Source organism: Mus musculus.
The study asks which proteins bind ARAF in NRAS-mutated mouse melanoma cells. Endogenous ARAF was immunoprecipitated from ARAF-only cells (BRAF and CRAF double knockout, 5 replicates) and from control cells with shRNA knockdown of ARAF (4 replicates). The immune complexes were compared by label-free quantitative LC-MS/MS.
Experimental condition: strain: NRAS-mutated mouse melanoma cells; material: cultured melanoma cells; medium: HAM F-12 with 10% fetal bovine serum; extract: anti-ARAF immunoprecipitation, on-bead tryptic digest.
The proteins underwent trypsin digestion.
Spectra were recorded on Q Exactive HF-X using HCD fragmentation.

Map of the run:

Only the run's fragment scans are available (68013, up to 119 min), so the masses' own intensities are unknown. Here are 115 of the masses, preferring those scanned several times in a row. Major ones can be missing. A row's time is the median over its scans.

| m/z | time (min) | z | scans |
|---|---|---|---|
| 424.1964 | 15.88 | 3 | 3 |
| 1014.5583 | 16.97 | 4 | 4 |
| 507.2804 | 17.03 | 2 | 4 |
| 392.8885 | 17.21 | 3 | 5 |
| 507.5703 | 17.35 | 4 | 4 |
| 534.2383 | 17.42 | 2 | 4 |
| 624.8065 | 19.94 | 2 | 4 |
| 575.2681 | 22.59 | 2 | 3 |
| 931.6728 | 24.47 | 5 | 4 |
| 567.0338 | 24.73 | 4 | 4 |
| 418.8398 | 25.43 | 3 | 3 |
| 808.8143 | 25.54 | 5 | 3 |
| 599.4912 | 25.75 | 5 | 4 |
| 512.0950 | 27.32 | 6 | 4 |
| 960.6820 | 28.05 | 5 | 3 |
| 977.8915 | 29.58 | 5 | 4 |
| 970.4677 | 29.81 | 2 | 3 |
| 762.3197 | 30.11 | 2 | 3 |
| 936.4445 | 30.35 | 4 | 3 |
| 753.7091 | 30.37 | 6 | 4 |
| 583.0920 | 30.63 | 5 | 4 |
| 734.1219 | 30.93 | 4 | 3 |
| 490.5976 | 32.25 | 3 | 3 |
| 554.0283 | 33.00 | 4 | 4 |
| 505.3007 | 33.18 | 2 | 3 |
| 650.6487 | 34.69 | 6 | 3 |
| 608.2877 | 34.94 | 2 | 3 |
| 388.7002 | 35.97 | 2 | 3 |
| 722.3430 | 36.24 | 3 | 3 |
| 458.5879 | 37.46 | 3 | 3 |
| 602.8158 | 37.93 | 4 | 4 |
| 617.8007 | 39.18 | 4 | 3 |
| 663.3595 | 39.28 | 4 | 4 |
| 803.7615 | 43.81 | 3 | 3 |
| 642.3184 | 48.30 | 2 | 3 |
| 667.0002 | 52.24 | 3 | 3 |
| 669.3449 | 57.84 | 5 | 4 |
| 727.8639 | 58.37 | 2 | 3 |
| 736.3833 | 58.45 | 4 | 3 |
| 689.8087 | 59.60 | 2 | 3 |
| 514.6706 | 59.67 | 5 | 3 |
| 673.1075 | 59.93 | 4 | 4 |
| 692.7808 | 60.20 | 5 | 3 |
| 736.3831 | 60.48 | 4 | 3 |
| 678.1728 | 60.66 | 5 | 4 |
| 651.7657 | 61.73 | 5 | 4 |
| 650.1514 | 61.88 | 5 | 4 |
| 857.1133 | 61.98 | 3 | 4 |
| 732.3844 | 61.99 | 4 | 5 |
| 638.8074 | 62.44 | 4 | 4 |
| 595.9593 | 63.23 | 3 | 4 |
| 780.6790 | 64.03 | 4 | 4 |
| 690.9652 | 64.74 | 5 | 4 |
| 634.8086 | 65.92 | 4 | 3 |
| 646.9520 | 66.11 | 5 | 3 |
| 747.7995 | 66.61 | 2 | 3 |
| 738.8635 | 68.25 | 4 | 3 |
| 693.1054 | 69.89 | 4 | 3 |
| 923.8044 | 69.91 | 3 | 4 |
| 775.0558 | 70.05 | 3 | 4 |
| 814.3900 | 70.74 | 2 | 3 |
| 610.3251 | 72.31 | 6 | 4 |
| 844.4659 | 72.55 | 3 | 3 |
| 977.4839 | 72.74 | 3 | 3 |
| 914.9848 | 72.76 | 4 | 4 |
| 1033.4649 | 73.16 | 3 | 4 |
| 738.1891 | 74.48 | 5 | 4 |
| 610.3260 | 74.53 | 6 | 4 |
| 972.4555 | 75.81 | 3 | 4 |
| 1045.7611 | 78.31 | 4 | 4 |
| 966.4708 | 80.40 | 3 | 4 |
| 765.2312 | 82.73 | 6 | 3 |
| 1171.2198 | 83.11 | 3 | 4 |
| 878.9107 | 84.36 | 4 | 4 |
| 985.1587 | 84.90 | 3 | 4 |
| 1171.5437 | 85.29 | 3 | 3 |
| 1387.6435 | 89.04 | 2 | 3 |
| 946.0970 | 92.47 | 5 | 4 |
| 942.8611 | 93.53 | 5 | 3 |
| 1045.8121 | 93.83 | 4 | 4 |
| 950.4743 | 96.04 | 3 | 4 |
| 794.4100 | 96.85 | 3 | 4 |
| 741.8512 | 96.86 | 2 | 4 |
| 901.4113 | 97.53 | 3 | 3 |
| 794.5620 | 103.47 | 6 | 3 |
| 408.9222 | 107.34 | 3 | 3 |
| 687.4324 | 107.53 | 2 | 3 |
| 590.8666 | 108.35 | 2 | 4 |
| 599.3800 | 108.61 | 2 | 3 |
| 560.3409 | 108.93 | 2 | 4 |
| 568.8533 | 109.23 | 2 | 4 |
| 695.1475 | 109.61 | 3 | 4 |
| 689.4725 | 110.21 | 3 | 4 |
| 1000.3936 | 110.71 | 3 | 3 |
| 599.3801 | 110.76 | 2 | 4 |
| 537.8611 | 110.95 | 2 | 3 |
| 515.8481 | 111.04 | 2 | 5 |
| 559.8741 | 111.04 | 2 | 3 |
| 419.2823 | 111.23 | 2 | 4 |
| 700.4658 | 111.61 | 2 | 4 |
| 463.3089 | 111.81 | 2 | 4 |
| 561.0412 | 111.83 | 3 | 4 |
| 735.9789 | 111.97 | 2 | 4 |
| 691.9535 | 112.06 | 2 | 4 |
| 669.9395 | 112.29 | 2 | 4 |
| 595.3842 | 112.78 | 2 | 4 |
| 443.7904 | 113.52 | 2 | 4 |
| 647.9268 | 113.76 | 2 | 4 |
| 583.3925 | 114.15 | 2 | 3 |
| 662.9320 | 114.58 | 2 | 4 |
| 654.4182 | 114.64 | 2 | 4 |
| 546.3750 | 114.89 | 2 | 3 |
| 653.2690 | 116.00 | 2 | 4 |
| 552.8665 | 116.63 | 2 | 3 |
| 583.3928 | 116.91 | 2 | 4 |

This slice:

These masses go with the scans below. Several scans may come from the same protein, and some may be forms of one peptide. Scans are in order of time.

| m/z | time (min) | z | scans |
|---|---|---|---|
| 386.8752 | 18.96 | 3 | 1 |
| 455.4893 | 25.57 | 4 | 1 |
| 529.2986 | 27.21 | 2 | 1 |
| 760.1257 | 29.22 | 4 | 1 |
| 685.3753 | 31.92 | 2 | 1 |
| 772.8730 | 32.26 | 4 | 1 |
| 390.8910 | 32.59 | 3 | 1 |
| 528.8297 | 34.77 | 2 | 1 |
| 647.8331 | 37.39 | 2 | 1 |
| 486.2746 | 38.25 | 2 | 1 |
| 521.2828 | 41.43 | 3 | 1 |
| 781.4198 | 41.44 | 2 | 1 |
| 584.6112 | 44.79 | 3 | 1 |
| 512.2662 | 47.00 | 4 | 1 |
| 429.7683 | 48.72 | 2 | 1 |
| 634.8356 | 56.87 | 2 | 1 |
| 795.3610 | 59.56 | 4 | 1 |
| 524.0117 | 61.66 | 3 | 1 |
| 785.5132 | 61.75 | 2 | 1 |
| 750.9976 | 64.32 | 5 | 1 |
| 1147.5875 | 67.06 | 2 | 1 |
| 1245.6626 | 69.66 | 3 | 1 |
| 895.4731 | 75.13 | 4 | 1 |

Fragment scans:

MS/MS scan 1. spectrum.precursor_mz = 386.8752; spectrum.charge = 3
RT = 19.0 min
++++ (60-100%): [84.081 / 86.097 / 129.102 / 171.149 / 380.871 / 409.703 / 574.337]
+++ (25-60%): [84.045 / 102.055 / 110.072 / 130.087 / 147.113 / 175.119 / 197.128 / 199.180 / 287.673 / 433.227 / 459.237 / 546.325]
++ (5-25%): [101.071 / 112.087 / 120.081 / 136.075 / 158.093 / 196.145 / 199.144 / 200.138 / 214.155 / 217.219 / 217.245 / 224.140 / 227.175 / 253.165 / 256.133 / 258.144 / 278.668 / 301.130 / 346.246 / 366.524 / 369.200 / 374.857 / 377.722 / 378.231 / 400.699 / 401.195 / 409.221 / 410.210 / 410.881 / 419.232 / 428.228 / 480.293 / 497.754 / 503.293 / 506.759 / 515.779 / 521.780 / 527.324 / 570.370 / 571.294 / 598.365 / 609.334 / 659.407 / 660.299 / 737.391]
Peak annotations:
y1+ +K 147.113
y6++ 409.703
y7++ +V 459.237
y8++ +L 515.779
b8++ 506.759
y1-H2O+ 129.102
y1-NH3+ 130.087
y2-H2O+ 258.144
y6-H2O++ 400.699
b2-H2O+ 224.140
b4-NH3+ 480.293
b5-NH3+ 609.334
b6-H2O+ 737.391
b6-H2O++ 369.200
b7-H2O++ 433.227
b8-H2O++ 497.754
a1+ 101.071
a2+ 214.155
parent-H2O+++ 380.871
imm(E-H2O) 84.045
imm(K-NH3) 84.081
imm(L/I) 86.097
imm(E) 102.055
imm(R-NH3) 112.087
Match: QLVREEQEK
Confidence: secure
Source protein: Serine/threonine-protein kinase WNK1 (Wnk1, P83741)

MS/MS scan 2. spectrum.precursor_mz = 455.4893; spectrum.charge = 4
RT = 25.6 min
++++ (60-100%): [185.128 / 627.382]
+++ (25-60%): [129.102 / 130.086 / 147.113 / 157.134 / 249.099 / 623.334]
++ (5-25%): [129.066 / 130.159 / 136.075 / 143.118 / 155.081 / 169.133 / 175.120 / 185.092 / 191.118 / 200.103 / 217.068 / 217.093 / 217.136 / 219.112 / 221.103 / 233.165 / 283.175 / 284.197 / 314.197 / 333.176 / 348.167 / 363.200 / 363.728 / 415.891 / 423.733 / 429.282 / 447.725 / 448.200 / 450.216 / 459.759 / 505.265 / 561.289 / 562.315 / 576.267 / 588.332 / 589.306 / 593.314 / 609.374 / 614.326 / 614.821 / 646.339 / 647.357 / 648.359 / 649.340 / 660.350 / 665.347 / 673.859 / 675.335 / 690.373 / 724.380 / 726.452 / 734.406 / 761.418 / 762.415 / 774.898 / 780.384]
Peak annotations:
y1+ +R 175.120
y6++ 459.759
y9++ +PTE 623.334
y9+++ 415.891
y10++ +T 673.859
y11++ +T 724.380
y12++ +T 774.898
b2+ +GA 129.066
b3+ +A 200.103
y2-NH3+ 314.197
y9-H2O++ 614.326
y9-NH3++ 614.821
y10-NH3++ 665.347
Match: GAAATTTPTEHRFFRR
Confidence: secure
Source protein: Serine/threonine-protein kinase WNK1 (Wnk1, P83741)
Further peaks fit a co-eluting peptide: ALVPTPGKK, charge 2, m/z 455.79; its peaks: y1+ 147.113, b2+ 185.128, b3+ 284.197, y4+ 429.282, y6+ 627.382, y7+ 726.452

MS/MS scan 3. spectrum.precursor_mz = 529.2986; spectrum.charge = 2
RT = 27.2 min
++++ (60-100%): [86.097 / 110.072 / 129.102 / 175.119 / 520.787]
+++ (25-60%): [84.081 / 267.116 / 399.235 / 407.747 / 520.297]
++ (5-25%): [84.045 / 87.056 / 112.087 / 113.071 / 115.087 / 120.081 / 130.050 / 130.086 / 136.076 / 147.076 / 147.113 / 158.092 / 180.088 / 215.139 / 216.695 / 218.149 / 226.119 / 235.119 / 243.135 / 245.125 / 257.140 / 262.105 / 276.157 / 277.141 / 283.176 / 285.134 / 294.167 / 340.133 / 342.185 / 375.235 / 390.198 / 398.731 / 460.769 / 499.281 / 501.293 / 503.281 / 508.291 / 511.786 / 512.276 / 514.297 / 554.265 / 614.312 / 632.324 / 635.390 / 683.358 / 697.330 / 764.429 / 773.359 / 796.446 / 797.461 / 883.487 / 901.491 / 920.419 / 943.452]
Peak annotations:
y1+ +R 175.119
y3+ +LS 375.235
y5+ +LF 635.390
y6+ +E 764.429
y7++ +R 460.769
b2+ +HR 294.167
b5+ +ELF 683.358
b5++ 342.185
b6+ +L 796.446
b6++ 398.731
b7+ +S 883.487
y1-NH3+ 158.092
y2-NH3+ 245.125
b2-H2O+ 276.157
b2-NH3+ 277.141
parent-H2O++ 520.297
parent-NH3++ 520.787
int(EL-CO) 215.139
int(EL) 243.135
int(REL) 399.235
imm(E-H2O) 84.045
imm(L/I) 86.097
imm(H) 110.072
imm(R-NH3) 112.087
imm(F) 120.081
Match: HRELFLSR
Confidence: secure
Source protein: Metastasis-associated protein MTA2 (Mta2, Q9R190) (or a close relative)

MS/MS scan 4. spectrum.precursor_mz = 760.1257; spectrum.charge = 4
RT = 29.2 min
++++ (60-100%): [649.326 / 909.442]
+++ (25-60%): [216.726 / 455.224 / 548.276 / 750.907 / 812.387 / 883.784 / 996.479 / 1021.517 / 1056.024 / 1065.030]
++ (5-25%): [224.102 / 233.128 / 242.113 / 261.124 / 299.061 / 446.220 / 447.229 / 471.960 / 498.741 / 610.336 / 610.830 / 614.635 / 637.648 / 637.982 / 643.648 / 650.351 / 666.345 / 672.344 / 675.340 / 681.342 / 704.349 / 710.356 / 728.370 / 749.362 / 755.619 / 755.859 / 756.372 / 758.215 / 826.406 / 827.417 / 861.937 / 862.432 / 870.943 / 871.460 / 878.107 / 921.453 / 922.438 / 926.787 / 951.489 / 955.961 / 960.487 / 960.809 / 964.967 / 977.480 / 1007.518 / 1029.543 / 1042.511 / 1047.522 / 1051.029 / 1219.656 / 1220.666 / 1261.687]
Peak annotations:
y4+ 447.229
y5+ +T 548.276
y6+ +T 649.326
y7+ +Y 812.387
y8+ +P 909.442
y8++ 455.224
y9+ +S 996.479
y9++ 498.741
y24+++ 883.784
y25+++ +E 926.787
y26+++ +T 960.487
b17++ 921.453
b17+++ 614.635
b18++ +S 964.967
b18+++ 643.648
b19++ +L 1021.517
b19+++ 681.342
b20++ +S 1065.030
b20+++ 710.356
y8-H2O++ 446.220
b3-H2O+ 242.113
b18-H2O++ 955.961
b20-H2O++ 1056.024
parent-H2O++++ 755.619
parent-NH3++++ 755.859
int(PY-CO) 233.128
int(PY) 261.124
Match: GTTEPHSRGHLSRPEAQSLSPYTTSANR
Confidence: probable
Source protein: Metastasis-associated protein MTA2 (Mta2, Q9R190)

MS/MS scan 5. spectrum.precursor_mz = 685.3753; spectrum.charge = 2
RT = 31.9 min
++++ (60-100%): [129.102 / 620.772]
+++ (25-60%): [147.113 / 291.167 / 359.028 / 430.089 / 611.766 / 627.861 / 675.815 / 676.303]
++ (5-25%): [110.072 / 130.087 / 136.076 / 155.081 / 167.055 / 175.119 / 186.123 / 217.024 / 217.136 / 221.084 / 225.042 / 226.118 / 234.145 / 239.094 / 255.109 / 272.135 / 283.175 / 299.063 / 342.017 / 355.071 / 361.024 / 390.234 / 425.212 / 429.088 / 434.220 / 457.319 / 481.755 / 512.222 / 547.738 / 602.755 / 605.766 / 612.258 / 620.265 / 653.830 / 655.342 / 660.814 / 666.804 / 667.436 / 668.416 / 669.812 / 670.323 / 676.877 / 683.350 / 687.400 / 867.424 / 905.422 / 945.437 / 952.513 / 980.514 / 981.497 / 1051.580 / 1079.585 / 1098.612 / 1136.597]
Peak annotations:
y1+ +K 147.113
y2+ +S 234.145
y3+ +G 291.167
y4+ +V 390.234
y7+ +PSL 687.400
y11+ 1098.612
y12++ +R 627.861
b2+ +DR 272.135
b6+ 683.350
b8+ +PS 867.424
b8++ 434.220
b9+ +L 980.514
b10+ +V 1079.585
b11+ +G 1136.597
y1-H2O+ 129.102
y1-NH3+ 130.087
b2-NH3+ 255.109
b8-H2O++ 425.212
b9-H2O++ 481.755
Match: DRPVSQPSLVGSK
Confidence: secure
Source protein: Serine/threonine-protein kinase WNK1 (Wnk1, P83741)

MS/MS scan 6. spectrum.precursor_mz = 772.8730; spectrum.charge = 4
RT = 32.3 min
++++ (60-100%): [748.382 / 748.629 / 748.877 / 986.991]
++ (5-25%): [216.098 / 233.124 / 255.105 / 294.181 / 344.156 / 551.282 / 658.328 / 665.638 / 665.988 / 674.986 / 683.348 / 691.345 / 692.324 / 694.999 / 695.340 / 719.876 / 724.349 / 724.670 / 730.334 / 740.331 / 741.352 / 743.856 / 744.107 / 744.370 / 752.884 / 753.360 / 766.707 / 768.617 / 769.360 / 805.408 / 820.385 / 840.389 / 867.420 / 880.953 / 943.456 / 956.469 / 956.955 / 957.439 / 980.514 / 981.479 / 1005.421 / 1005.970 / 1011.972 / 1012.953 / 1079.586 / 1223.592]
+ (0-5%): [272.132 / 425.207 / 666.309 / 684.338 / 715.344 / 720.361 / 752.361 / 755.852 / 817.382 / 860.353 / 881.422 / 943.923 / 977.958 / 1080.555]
Peak annotations:
y16++ 740.331
y23+++ 741.352
b2+ +DR 272.132
b6+ 683.348
b8+ +PS 867.420
b9+ +L 980.514
b10+ +V 1079.586
b15++ 805.408
y16-H3PO4++ 691.345
y17-H3PO4++ 755.852
y18-H3PO4++ 820.385
y21-H3PO4++ 956.469
b2-NH3+ 255.105
b6-NH3+ 666.309
b8-H2O++ 425.207
parent-H3PO4++++ 748.382
parent-NH3++++ 768.617
parent-H3PO4++++ M+1 748.629
parent-H3PO4++++ M+2 748.877
Match: DRPVSQPSLVGSKEEPPPSRSGSGSGGAS[+79.9663]AK
Confidence: outside chance
Competing matches: DRPVSQPSLVGSKEEPPPSRSGSGS[+79.9663]GGASAK - outside chance; DRPVSQPSLVGSKEEPPPSRSGS[+79.9663]GSGGASAK - outside chance; DRPVSQPSLVGSKEEPPPSRS[+79.9663]GSGSGGASAK - outside chance
Source protein: Serine/threonine-protein kinase WNK1 (Wnk1, P83741), if the peptide is right

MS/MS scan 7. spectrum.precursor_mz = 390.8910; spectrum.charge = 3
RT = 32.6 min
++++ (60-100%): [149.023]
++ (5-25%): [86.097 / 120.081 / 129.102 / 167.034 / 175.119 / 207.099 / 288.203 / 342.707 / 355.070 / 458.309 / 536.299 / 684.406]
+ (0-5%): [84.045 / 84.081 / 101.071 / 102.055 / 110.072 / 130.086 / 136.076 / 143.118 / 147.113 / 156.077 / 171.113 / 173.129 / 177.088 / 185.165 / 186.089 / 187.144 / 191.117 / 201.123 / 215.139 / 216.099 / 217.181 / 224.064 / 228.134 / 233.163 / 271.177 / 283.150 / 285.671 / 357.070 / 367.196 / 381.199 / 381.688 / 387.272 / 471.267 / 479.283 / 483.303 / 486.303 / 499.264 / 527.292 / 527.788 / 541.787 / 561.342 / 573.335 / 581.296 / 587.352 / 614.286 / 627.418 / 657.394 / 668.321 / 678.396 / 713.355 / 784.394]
Peak annotations:
y1+ +R 175.119
y2+ +L 288.203
y3+ +V 387.272
y4+ +A 458.309
y5+ +D 573.335
y9++ 536.299
b4+ 499.264
b6+ +VD 713.355
b7+ +A 784.394
y2-NH3+ 271.177
y9-H2O++ 527.292
y9-NH3++ 527.788
a4+ 471.267
imm(E-H2O) 84.045
imm(L/I) 86.097
imm(E) 102.055
Match: VNREVDAVLR
Confidence: secure
Source protein: Carboxymethylenebutenolidase homolog (Cmbl, Q8R1G2)

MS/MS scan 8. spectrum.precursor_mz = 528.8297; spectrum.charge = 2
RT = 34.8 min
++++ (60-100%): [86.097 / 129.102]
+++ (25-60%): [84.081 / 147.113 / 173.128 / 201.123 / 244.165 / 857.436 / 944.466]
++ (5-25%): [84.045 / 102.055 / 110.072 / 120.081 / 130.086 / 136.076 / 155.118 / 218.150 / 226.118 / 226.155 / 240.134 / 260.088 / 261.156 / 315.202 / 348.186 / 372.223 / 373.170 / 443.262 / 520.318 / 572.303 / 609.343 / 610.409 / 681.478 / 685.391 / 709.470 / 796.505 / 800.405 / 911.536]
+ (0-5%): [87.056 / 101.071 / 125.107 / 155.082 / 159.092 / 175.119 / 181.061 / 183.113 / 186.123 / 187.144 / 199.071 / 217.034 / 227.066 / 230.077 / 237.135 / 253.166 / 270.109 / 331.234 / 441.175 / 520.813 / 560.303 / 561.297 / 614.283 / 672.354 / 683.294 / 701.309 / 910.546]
Peak annotations:
y1+ +K 147.113
y2+ +N 261.156
y3+ +S 348.186
y5+ +NV 561.297
b5+ 610.409
b6+ +V 709.470
b7+ +S 796.505
b8+ +N 910.546
y1-H2O+ 129.102
y1-NH3+ 130.086
b2-NH3+ 253.166
a6+ 681.478
parent-NH3++ 520.318
imm(K-NH3) 84.081
imm(L/I) 86.097
imm(N) 87.056
Match: LRILNVSNK
Confidence: secure
Source protein: Serine/threonine-protein kinase WNK1 (Wnk1, P83741)
Further peaks fit a co-eluting peptide: LSGDLEAGAPK, charge 2, m/z 529.28; its peaks: b2+ 201.123, y2+ 244.165, y3+ 315.202, y4+ 372.223, b4+ 373.170, y5+ 443.262, y6+ 572.303, y7+ 685.391, y9+ 857.436, y10+ 944.466

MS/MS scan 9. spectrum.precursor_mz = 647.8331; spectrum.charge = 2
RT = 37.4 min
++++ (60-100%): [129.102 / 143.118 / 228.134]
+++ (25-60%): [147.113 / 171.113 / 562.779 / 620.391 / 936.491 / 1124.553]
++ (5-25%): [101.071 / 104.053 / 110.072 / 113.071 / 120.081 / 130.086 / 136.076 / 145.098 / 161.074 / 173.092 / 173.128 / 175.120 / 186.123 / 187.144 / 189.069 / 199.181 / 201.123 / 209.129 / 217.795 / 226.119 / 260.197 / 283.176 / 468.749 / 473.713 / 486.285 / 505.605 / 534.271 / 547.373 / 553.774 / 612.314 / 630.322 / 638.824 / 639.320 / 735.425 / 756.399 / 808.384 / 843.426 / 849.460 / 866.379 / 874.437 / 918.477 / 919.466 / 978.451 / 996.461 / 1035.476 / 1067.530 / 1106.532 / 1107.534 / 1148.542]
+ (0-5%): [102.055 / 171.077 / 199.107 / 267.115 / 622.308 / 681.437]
Peak annotations:
y1+ +K 147.113
y2+ +L 260.197
y5+ +GRF 620.391
y7+ +ND 849.460
y8+ +S 936.491
y8++ 468.749
y9+ +M 1067.530
y9++ 534.271
y10+ +G 1124.553
y10++ 562.779
y11++ +V 612.314
b2+ +AV 171.113
b3+ +G 228.134
b10+ 1035.476
b11+ +L 1148.542
y1-H2O+ 129.102
y1-NH3+ 130.086
y8-H2O+ 918.477
y8-NH3+ 919.466
y10-H2O+ 1106.532
y10-NH3+ 1107.534
y10-H2O++ 553.774
a2+ 143.118
parent-H2O++ 638.824
parent-NH3++ 639.320
int(GM-CO) 161.074
int(GM) 189.069
imm(M) 104.053
imm(F) 120.081
Match: AVGMSNDGRFLK
Confidence: secure
Source protein: Serine/threonine-protein kinase WNK1 (Wnk1, P83741)

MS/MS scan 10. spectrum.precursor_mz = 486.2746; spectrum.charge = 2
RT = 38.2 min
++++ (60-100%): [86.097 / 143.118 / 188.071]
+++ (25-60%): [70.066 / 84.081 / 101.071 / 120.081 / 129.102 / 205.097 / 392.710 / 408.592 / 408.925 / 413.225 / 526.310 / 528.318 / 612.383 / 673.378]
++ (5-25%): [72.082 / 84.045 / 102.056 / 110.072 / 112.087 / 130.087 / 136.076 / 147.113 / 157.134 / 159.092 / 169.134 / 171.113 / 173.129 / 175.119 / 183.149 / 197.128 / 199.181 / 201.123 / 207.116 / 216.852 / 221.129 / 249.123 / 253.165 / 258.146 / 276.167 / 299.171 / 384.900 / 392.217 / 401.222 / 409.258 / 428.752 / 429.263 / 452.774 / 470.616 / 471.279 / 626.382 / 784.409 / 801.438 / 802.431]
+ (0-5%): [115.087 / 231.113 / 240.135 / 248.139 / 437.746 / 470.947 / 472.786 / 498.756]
Peak annotations:
y1+ +R 175.119
y2+ +T 276.167
y3+ +H 413.225
y4+ +L 526.310
y5+ +F 673.378
y6+ +Q 801.438
y6++ 401.222
b2+ +GL 171.113
b3+ +Q 299.171
y6-NH3+ 784.409
y6-H2O++ 392.217
y6-NH3++ 392.710
a2+ 143.118
imm(Q-NH3) 84.045
imm(L/I) 86.097
imm(Q) 101.071
imm(H) 110.072
imm(R-NH3) 112.087
imm(F) 120.081
Match: GLQFLHTR
Confidence: secure
Source protein: Serine/threonine-protein kinase WNK1 (Wnk1, P83741) (or a close relative)

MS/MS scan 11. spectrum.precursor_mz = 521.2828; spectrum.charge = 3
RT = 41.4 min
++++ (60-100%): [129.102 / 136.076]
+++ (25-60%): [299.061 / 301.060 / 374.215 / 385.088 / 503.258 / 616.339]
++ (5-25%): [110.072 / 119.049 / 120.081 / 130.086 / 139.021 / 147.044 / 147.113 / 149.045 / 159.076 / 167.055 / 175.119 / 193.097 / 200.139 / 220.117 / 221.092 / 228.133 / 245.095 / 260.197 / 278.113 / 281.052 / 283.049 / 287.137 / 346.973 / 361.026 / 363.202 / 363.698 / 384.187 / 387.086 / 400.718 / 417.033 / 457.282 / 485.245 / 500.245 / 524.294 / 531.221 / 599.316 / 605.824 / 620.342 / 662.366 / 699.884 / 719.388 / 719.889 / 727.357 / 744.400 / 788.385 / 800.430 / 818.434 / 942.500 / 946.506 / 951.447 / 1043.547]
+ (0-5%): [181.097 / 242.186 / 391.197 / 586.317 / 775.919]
Peak annotations:
y1+ +R 175.119
y4+ +GAA 374.215
y5+ +E 503.258
y6+ +L 616.339
y7+ +Q 744.400
y9+ +PT 942.500
y10+ +T 1043.547
y14++ 699.884
b2+ +YG 221.092
b3+ +G 278.113
b4+ +L 391.197
b6+ +KT 620.342
b8+ +PT 818.434
b9+ +Q 946.506
y5-H2O+ 485.245
y6-NH3+ 599.316
y7-H2O++ 363.698
y13-H2O++ 662.366
b8-H2O+ 800.430
b8-H2O++ 400.718
a2+ 193.097
a4+ 363.202
int(GGL) 228.133
int(LK) 242.186
imm(Y) 136.076
Match: YGGLKTPTQLEGAAR
Confidence: secure
Source protein: Metastasis-associated protein MTA2 (Mta2, Q9R190)

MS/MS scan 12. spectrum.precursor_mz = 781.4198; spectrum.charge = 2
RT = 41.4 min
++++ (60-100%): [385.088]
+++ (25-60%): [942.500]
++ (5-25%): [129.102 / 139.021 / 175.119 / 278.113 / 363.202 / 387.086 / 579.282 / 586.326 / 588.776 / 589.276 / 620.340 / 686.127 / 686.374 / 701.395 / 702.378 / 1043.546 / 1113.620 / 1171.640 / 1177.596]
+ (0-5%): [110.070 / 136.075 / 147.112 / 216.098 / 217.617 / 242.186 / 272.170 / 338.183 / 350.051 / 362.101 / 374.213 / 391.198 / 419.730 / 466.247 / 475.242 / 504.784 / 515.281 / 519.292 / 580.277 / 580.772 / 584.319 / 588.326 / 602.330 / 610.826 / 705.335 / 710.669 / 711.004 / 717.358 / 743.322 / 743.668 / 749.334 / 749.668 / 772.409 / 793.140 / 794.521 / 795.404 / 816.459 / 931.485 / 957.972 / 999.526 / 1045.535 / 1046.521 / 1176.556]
The same neutral mass as scan 11, at another charge and at about the same time. Recurring here: that scan's b3+, b4+, b6+, y1+, y4+, y9+ and y10+.
Peak annotations:
y1+ +R 175.119
y4+ +GAA 374.213
y9+ 942.500
y10+ +T 1043.546
y11+ +K 1171.640
y11++ 586.326
b3+ +YGG 278.113
b4+ +L 391.198
b5+ +K 519.292
b6+ +T 620.340
b6-H2O+ 602.330
a4+ 363.202
parent-H2O++ 772.409
imm(Y) 136.075
Match: YGGLKTPTQLEGAAR
Confidence: probable
Source protein: Metastasis-associated protein MTA2 (Mta2, Q9R190)

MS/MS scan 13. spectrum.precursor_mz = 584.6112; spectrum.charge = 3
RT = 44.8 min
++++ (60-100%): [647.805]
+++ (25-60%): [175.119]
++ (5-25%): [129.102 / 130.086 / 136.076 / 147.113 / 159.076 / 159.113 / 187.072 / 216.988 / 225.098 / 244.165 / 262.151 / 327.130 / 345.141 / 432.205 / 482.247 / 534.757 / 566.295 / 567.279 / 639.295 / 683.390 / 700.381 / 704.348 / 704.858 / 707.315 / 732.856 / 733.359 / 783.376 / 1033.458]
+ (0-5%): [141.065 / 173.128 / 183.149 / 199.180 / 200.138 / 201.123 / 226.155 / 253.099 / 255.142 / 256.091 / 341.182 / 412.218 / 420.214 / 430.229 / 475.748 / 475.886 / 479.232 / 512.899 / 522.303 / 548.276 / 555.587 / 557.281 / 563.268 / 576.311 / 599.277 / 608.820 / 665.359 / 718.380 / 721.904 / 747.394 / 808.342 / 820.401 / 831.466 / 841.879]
Peak annotations:
y1+ +R 175.119
y2+ +S 262.151
y9++ 534.757
y10++ +E 599.277
y11++ +P 647.805
y12++ +I 704.348
y13++ +G 732.856
y14++ +T 783.376
b2+ +AD 187.072
b4+ +TG 345.141
y11-NH3++ 639.295
b4-H2O+ 327.130
a2+ 159.076
y13++ M+1 733.359
Match: ADTGIPESFRDTAESR
Confidence: secure
Source protein: Thyroid hormone receptor interactor 11 (Trip11, B2RY51)

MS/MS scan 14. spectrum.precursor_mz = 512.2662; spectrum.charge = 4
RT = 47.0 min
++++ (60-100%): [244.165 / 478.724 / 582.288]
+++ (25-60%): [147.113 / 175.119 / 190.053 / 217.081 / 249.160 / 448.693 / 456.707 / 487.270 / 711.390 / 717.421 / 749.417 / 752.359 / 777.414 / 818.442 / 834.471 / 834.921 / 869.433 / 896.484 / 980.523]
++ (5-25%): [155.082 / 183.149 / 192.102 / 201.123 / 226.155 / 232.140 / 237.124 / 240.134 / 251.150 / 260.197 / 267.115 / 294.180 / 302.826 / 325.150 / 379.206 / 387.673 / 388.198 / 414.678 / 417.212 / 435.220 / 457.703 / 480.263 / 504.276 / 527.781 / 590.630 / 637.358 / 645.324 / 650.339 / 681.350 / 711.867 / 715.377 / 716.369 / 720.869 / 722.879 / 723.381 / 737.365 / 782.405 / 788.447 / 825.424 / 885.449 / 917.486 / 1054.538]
Peak annotations:
y1+ +K 147.113
y2+ +I 260.197
y6+ 717.421
y7+ +A 788.447
y8+ +E 917.486
y9+ +H 1054.538
y9++ 527.781
y12++ +EEK 720.869
y13++ +L 777.414
y14++ +D 834.921
y15++ +T 885.449
y15+++ 590.630
y12-H2O++ 711.867
a2+ 249.160
Match: LYTDLEEKHEASELQIK
Confidence: secure
Source protein: Thyroid hormone receptor interactor 11 (Trip11, B2RY51)

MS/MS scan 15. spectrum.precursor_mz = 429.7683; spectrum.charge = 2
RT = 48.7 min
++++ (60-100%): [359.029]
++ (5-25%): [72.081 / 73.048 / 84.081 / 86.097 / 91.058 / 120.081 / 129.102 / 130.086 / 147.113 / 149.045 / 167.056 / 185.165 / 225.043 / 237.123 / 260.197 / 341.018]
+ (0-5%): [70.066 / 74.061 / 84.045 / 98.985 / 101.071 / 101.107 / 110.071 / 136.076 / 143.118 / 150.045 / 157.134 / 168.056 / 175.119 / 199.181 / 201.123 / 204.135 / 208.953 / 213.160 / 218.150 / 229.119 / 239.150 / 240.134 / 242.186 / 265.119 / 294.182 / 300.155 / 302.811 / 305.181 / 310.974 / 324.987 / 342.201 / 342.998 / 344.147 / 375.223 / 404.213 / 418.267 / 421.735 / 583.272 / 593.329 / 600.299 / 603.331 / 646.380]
Peak annotations:
y1+ +K 147.113
y2+ +A 218.150
y3+ +S 305.181
y4+ +I 418.267
y6+ +DI 646.380
b2+ +VI 213.160
y1-H2O+ 129.102
y1-NH3+ 130.086
y2-NH3+ 201.123
a2+ 185.165
imm(V) 72.081
imm(K-NH3) 84.081
imm(L/I) 86.097
imm(K) 101.107
Match: VIDIISAK
Confidence: probable
Competing matches: VIEKEIK - outside chance
Source protein: Thyroid hormone receptor interactor 11 (Trip11, B2RY51)

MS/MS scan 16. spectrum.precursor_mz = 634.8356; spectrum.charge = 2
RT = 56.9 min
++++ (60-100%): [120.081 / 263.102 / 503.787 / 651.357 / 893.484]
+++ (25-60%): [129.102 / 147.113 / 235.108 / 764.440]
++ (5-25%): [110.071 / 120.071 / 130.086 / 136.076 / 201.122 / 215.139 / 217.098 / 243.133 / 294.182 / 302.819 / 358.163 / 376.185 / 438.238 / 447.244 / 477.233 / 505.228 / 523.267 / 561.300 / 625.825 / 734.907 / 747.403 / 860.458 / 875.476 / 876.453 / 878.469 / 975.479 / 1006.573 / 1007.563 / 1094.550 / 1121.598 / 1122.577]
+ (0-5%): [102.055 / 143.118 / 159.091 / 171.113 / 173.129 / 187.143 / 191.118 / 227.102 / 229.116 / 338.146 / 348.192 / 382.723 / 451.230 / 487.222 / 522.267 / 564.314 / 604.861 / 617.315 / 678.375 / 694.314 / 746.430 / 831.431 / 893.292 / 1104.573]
Peak annotations:
y1+ +K 147.113
y2+ +F 294.182
y4+ +GS 438.238
y6+ +GR 651.357
y7+ +I 764.440
y7++ 382.723
y8+ +E 893.484
y8++ 447.244
y9+ +I 1006.573
y9++ 503.787
y10+ +D 1121.598
y10++ 561.300
b2+ +FD 263.102
b3+ +I 376.185
b4+ +E 505.228
b7+ +IGR 831.431
b9+ +GS 975.479
y1-H2O+ 129.102
y1-NH3+ 130.086
y7-H2O+ 746.430
y7-NH3+ 747.403
y8-H2O+ 875.476
y8-NH3+ 876.453
y10-NH3+ 1104.573
b4-H2O+ 487.222
a2+ 235.108
a3+ 348.192
a4+ 477.233
parent-H2O++ 625.825
int(IG-CO) 143.118
int(IG) 171.113
int(DI-CO) 201.122
int(IE-CO) 215.139
int(DI) 229.116
int(IE) 243.133
int(DIE) 358.163
imm(E) 102.055
imm(F) 120.081
Match: FDIEIGRGSFK
Confidence: uncertain
Competing matches: FDIELGRGSFK - uncertain
Source protein: Serine/threonine-protein kinase WNK1 (Wnk1, P83741) (or a close relative)

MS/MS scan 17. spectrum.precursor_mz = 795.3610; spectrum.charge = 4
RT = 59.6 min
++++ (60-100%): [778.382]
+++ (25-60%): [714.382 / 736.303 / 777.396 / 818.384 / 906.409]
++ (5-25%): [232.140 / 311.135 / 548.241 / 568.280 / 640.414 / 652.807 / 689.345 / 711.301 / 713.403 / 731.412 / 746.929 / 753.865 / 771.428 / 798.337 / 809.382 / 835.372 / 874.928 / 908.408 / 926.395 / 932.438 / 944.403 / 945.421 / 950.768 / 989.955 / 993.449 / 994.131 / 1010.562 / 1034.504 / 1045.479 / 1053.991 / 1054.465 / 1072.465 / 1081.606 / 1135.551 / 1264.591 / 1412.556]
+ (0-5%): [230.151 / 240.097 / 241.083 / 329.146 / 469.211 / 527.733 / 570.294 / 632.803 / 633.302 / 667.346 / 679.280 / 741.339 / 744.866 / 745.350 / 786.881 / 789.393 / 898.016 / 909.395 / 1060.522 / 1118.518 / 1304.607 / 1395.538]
Peak annotations:
y2+ +GR 232.140
y5+ +SND 548.241
y6+ +M 679.280
y7+ +G 736.303
y8+ +V 835.372
y9+ +A 906.409
y10+ +K 1034.504
y11+ +T 1135.551
y11++ 568.280
y12+ +E 1264.591
y12++ 632.803
y13++ +L 689.345
y14++ +E 753.865
y15++ +E 818.384
y16++ +I 874.928
y17++ +D 932.438
y18++ +D 989.955
y19++ +Q 1053.991
y25+++ 950.768
y26+++ +Q 993.449
b3+ +EAQ 329.146
b8+ 944.403
b9+ +Q 1072.465
y11-NH3+ 1118.518
y14-H2O++ 744.866
y14-NH3++ 745.350
y15-H2O++ 809.382
y19-NH3++ 1045.479
b3-H2O+ 311.135
b6-H2O+ 711.301
b7-H2O+ 798.337
b8-H2O+ 926.395
b9-H2O++ 527.733
b12-H2O+ 1412.556
int(TK) 230.151
y12++ M+1 633.302
Match: EAQEDRSQQQDDIEELETKAVGMSNDGR
Confidence: secure
Source protein: Serine/threonine-protein kinase WNK1 (Wnk1, P83741)

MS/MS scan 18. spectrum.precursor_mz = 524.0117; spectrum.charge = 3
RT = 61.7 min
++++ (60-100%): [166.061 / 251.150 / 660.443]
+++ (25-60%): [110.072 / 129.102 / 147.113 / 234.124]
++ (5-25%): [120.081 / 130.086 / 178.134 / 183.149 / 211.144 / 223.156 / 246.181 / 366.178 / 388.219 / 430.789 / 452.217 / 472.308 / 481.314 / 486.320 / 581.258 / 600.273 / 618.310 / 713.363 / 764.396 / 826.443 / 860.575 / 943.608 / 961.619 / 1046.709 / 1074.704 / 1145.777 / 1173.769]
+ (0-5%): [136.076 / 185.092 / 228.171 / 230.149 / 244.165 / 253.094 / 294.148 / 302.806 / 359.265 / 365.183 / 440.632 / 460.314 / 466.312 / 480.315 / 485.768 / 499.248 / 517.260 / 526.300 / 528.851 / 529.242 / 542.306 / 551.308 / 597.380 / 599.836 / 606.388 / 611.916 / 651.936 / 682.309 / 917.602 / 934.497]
Peak annotations:
y1+ +K 147.113
y2+ +V 246.181
y3+ +I 359.265
y4+ +T 460.314
y11++ 611.916
y12++ +P 660.443
y12+++ 440.632
y13+++ +H 486.320
b2+ +IH 251.150
b11++ 606.388
y1-H2O+ 129.102
y1-NH3+ 130.086
y2-H2O+ 228.171
y12-NH3++ 651.936
b11-H2O++ 597.380
a2+ 223.156
int(PL-CO) 183.149
int(PL) 211.144
int(PLVR) 466.312
imm(H) 110.072
Match: IHPLVRLPLATIVK
Confidence: probable
Source protein: Metastasis-associated protein MTA2 (Mta2, Q9R190)

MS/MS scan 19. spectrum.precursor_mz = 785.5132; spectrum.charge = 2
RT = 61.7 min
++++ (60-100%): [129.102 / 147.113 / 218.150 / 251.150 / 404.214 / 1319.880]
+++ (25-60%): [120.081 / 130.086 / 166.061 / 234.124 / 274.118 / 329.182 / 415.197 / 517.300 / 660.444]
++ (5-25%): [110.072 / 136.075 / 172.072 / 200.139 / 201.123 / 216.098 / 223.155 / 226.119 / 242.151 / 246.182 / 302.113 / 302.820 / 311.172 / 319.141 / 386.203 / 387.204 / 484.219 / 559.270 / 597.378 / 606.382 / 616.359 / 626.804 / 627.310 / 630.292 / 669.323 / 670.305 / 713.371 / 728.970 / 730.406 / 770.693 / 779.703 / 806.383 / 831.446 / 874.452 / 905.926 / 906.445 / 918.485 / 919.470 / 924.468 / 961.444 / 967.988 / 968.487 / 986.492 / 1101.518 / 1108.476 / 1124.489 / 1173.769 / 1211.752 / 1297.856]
Same neutral mass as scan 18, in a different charge state and at about the same time. The peaks in common include scan 18's b2+, b11++, y1+, y2+ and y12++.
Peak annotations:
y1+ +K 147.113
y2+ +V 246.182
y12+ 1319.880
y12++ 660.444
y13++ +H 728.970
b2+ +IH 251.150
b11+ 1211.752
b11++ 606.382
y1-H2O+ 129.102
y1-NH3+ 130.086
b11-H2O++ 597.378
a2+ 223.155
imm(H) 110.072
Match: IHPLVRLPLATIVK
Confidence: probable
Source protein: Metastasis-associated protein MTA2 (Mta2, Q9R190)

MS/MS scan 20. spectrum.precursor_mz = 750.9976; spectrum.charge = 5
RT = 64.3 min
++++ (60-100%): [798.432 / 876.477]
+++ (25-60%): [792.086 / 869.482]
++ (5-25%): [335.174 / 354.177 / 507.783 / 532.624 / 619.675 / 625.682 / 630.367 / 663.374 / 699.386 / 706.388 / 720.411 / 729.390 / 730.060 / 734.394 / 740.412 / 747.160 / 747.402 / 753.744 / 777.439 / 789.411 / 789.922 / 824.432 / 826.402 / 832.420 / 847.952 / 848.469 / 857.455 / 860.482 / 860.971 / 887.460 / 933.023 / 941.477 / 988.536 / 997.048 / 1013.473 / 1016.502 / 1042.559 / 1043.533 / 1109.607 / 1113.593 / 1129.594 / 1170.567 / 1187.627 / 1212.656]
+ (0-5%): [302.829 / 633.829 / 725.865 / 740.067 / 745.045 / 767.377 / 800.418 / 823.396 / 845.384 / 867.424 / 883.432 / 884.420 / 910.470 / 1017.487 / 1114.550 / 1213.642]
Peak annotations:
y13++ 699.386
y15++ +PT 798.432
y15+++ 532.624
y16++ +V 847.952
y17++ +G 876.477
y18++ +I 933.023
y19++ +Q 997.048
y21++ +PQ 1109.607
y21+++ 740.067
b7+ 832.420
b9+ +PI 1042.559
b10+ +A 1113.593
b11+ +V 1212.656
b14++ +SSM[+15.9949] 767.377
y15-NH3++ 789.922
y19-NH3++ 988.536
parent-H2O^5 747.402
int(PQQ) 354.177
Match: LEGEFKQPIAVSSM[+15.9949]PQQIGVPTSSLTQVVHSAGRR
Confidence: probable
Source protein: Serine/threonine-protein kinase WNK1 (Wnk1, P83741)

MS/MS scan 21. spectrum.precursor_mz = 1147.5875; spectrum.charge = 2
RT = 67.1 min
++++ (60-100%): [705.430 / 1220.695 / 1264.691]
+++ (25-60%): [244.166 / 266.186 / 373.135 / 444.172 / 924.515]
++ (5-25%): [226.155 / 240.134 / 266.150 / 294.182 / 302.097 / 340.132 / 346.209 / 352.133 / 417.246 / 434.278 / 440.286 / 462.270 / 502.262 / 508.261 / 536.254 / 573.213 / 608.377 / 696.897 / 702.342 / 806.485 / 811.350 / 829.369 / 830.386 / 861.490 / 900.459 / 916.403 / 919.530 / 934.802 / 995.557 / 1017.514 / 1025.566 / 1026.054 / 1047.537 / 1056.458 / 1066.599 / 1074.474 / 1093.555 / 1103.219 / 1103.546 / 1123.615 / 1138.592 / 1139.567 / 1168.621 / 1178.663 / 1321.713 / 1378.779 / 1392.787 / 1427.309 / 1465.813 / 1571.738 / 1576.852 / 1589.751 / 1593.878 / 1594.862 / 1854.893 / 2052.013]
Peak annotations:
y2+ +PK 244.166
y4+ +PV 440.286
y6+ +PA 608.377
y7+ +P 705.430
y8+ +T 806.485
y12+ 1220.695
y14+ +GT 1378.779
y15+ +S 1465.813
y16+ +Q 1593.878
y17++ +K 861.490
y21++ 1025.566
b3+ +[+42.0106]-SDG 302.097
b4+ +A 373.135
b5+ +A 444.172
b6+ +E 573.213
b8+ +KQ 829.369
b9+ +S 916.403
b11+ +GT 1074.474
b16+ 1589.751
b19+ +PPA 1854.893
y2-H2O+ 226.155
y16-NH3+ 1576.852
b8-H2O+ 811.350
b11-H2O+ 1056.458
b16-H2O+ 1571.738
parent-H2O++ 1138.592
int(PPA) 266.150
int(PVP) 294.182
int(PPAPV) 462.270
Match: [+42.0106]-SDGAAEKQSGTPGFLTPPAPVPK
Confidence: secure
Source protein: Serine/threonine-protein kinase WNK1 (Wnk1, P83741)

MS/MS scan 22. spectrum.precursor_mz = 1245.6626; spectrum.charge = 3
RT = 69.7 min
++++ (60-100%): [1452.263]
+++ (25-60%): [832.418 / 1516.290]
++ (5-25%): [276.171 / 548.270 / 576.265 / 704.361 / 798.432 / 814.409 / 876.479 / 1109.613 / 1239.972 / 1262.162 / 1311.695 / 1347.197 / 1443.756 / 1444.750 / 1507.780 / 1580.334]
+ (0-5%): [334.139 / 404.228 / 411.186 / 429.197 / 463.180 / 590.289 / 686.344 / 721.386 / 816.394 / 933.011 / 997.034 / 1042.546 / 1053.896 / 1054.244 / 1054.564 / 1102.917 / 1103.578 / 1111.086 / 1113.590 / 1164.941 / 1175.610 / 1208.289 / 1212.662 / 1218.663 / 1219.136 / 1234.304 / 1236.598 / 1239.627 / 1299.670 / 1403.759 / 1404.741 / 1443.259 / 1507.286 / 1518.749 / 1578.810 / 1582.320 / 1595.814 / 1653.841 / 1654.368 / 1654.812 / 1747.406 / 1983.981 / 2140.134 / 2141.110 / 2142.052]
Against scan 20, this peptide measures about 15.99 Da lighter. Recurring here: scan 20's b9+, b10+, b11+, y15++, y17++, y18++, y19++ and y21++.
Peak annotations:
y15++ 798.432
y17++ +GV 876.479
y18++ +I 933.011
y19++ +Q 997.034
y21++ +PQ 1109.613
y23++ +SM 1218.663
y24++ +S 1262.162
y25++ +V 1311.695
y26++ +A 1347.197
y27++ +I 1403.759
y28++ +P 1452.263
y29++ +Q 1516.290
y30++ +K 1580.334
y33+++ +GEF 1164.941
b4+ 429.197
b5+ +F 576.265
b6+ +K 704.361
b7+ +Q 832.418
b9+ +PI 1042.546
b10+ +A 1113.590
b11+ +V 1212.662
b12+ +S 1299.670
b20+ 2140.134
y15-NH3+ 1578.810
y28-H2O++ 1443.259
y28-NH3++ 1443.756
y29-H2O++ 1507.286
y29-NH3++ 1507.780
b4-H2O+ 411.186
b6-H2O+ 686.344
b7-H2O+ 814.409
a5+ 548.270
parent-NH3+++ 1239.972
int(FK) 276.171
int(GEF) 334.139
int(FKQ) 404.228
int(EGEF) 463.180
Match: LEGEFKQPIAVSSMPQQIGVPTSSLTQVVHSAGRR
Confidence: probable
Source protein: Serine/threonine-protein kinase WNK1 (Wnk1, P83741)

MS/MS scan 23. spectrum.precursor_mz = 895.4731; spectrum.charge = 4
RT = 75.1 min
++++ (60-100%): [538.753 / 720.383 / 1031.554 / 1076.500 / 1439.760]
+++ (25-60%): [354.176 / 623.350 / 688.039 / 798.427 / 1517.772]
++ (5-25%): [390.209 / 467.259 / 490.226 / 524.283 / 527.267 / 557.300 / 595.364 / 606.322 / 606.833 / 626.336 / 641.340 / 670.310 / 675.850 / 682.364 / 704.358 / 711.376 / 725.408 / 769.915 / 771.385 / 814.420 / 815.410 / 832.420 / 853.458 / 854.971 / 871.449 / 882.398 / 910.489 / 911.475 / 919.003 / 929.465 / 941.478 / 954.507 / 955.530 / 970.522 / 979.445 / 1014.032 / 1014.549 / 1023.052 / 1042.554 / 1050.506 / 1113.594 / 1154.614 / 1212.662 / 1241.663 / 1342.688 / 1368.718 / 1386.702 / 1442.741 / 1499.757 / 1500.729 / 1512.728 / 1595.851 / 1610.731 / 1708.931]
Against scan 22, this peptide measures about 156.10 Da lighter. The peaks in common include scan 22's b6+, b7+, b9+, b10+ and b11+. Shifted by that mass, divided by the ion's charge: scan 22's y15++ to 720.383 (y14++ here), y17++ to 798.427 (y16++ here), y18++ to 854.971 (y17++ here), y19++ to 919.003 (y18++ here), y21++ to 1031.554 (y20++ here).
Peak annotations:
y4+ 390.209
y5+ +H 527.267
y6+ +V 626.336
y7+ +V 725.408
y8+ +Q 853.458
y9+ +T 954.507
y11+ +SL 1154.614
y12+ +S 1241.663
y14+ +PT 1439.760
y14++ 720.383
y15++ +V 769.915
y16+ +G 1595.851
y16++ 798.427
y17+ +I 1708.931
y17++ 854.971
y18++ +Q 919.003
y20++ +PQ 1031.554
y20+++ 688.039
b6+ 704.358
b7+ +Q 832.420
b8+ +P 929.465
b9+ +I 1042.554
b10+ +A 1113.594
b10++ 557.300
b11+ +V 1212.662
b11++ 606.833
b14+ +SSM 1517.772
y14-H2O++ 711.376
y18-NH3++ 910.489
b12-H2O++ 641.340
b13-H2O+ 1368.718
b14-H2O+ 1499.757
b14-NH3+ 1500.729
int(PQQ) 354.176
int(PQQI) 467.259
int(PQQIG) 524.283
int(PQQIGV) 623.350
Match: LEGEFKQPIAVSSMPQQIGVPTSSLTQVVHSAGR
Confidence: secure
Source protein: Serine/threonine-protein kinase WNK1 (Wnk1, P83741)

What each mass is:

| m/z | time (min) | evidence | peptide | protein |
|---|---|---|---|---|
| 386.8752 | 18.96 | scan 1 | QLVREEQEK | Wnk1 |
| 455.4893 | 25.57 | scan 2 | GAAATTTPTEHRFFRR | Wnk1 |
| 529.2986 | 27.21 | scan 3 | HRELFLSR | Mta2 (or a close relative) |
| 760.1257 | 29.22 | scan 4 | GTTEPHSRGHLSRPEAQSLSPYTTSANR | Mta2 |
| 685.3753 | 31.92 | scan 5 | DRPVSQPSLVGSK | Wnk1 |
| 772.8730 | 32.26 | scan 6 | DRPVSQPSLVGSKEEPPPSRSGSGSGGAS[+79.9663]AK (only a guess) | Wnk1, if the peptide is right |
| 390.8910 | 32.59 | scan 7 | VNREVDAVLR | Cmbl |
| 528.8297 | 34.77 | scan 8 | LRILNVSNK | Wnk1 |
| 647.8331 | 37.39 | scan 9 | AVGMSNDGRFLK | Wnk1 |
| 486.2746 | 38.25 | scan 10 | GLQFLHTR | Wnk1 (or a close relative) |
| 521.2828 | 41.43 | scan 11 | YGGLKTPTQLEGAAR | Mta2 |
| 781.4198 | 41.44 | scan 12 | YGGLKTPTQLEGAAR | Mta2 |
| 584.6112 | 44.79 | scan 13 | ADTGIPESFRDTAESR | Trip11 |
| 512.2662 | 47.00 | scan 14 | LYTDLEEKHEASELQIK | Trip11 |
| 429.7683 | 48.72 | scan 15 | VIDIISAK | Trip11 |
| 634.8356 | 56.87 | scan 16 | FDIEIGRGSFK (I or L uncertain) | Wnk1 (or a close relative) |
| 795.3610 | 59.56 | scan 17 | EAQEDRSQQQDDIEELETKAVGMSNDGR | Wnk1 |
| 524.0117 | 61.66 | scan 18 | IHPLVRLPLATIVK | Mta2 |
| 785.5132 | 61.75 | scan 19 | IHPLVRLPLATIVK | Mta2 |
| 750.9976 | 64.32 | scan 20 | LEGEFKQPIAVSSM[+15.9949]PQQIGVPTSSLTQVVHSAGRR | Wnk1 |
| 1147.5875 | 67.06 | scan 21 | [+42.0106]-SDGAAEKQSGTPGFLTPPAPVPK | Wnk1 |
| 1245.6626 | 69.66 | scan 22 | LEGEFKQPIAVSSMPQQIGVPTSSLTQVVHSAGRR | Wnk1 |
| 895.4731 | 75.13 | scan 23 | LEGEFKQPIAVSSMPQQIGVPTSSLTQVVHSAGR | Wnk1 |

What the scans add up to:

- Scans 1, 2, 5, 8, 9, 10, 16, 17, 20, 21, 22 and 23: 11 peptides of Serine/threonine-protein kinase WNK1 (Wnk1, P83741). These scans cover residues 2-24, 65-80, 161-173, 192-233, 334-341, 573-581, 1115-1123 and 1218-1252 of its 2377 residues. 2 of the peptides could also come from a close relative. Scan 6 may belong here too.
- Scans 3, 4, 11, 12, 18 and 19: 4 peptides of Metastasis-associated protein MTA2 (Mta2, Q9R190). These scans cover residues 85-92, 401-443 and 509-522 of its 668 residues. 1 of the peptides could also come from a close relative.
- Scans 13, 14 and 15: 3 peptides of Thyroid hormone receptor interactor 11 (Trip11, B2RY51). These scans cover residues 74-90, 1119-1126 and 1894-1909 of its 1976 residues.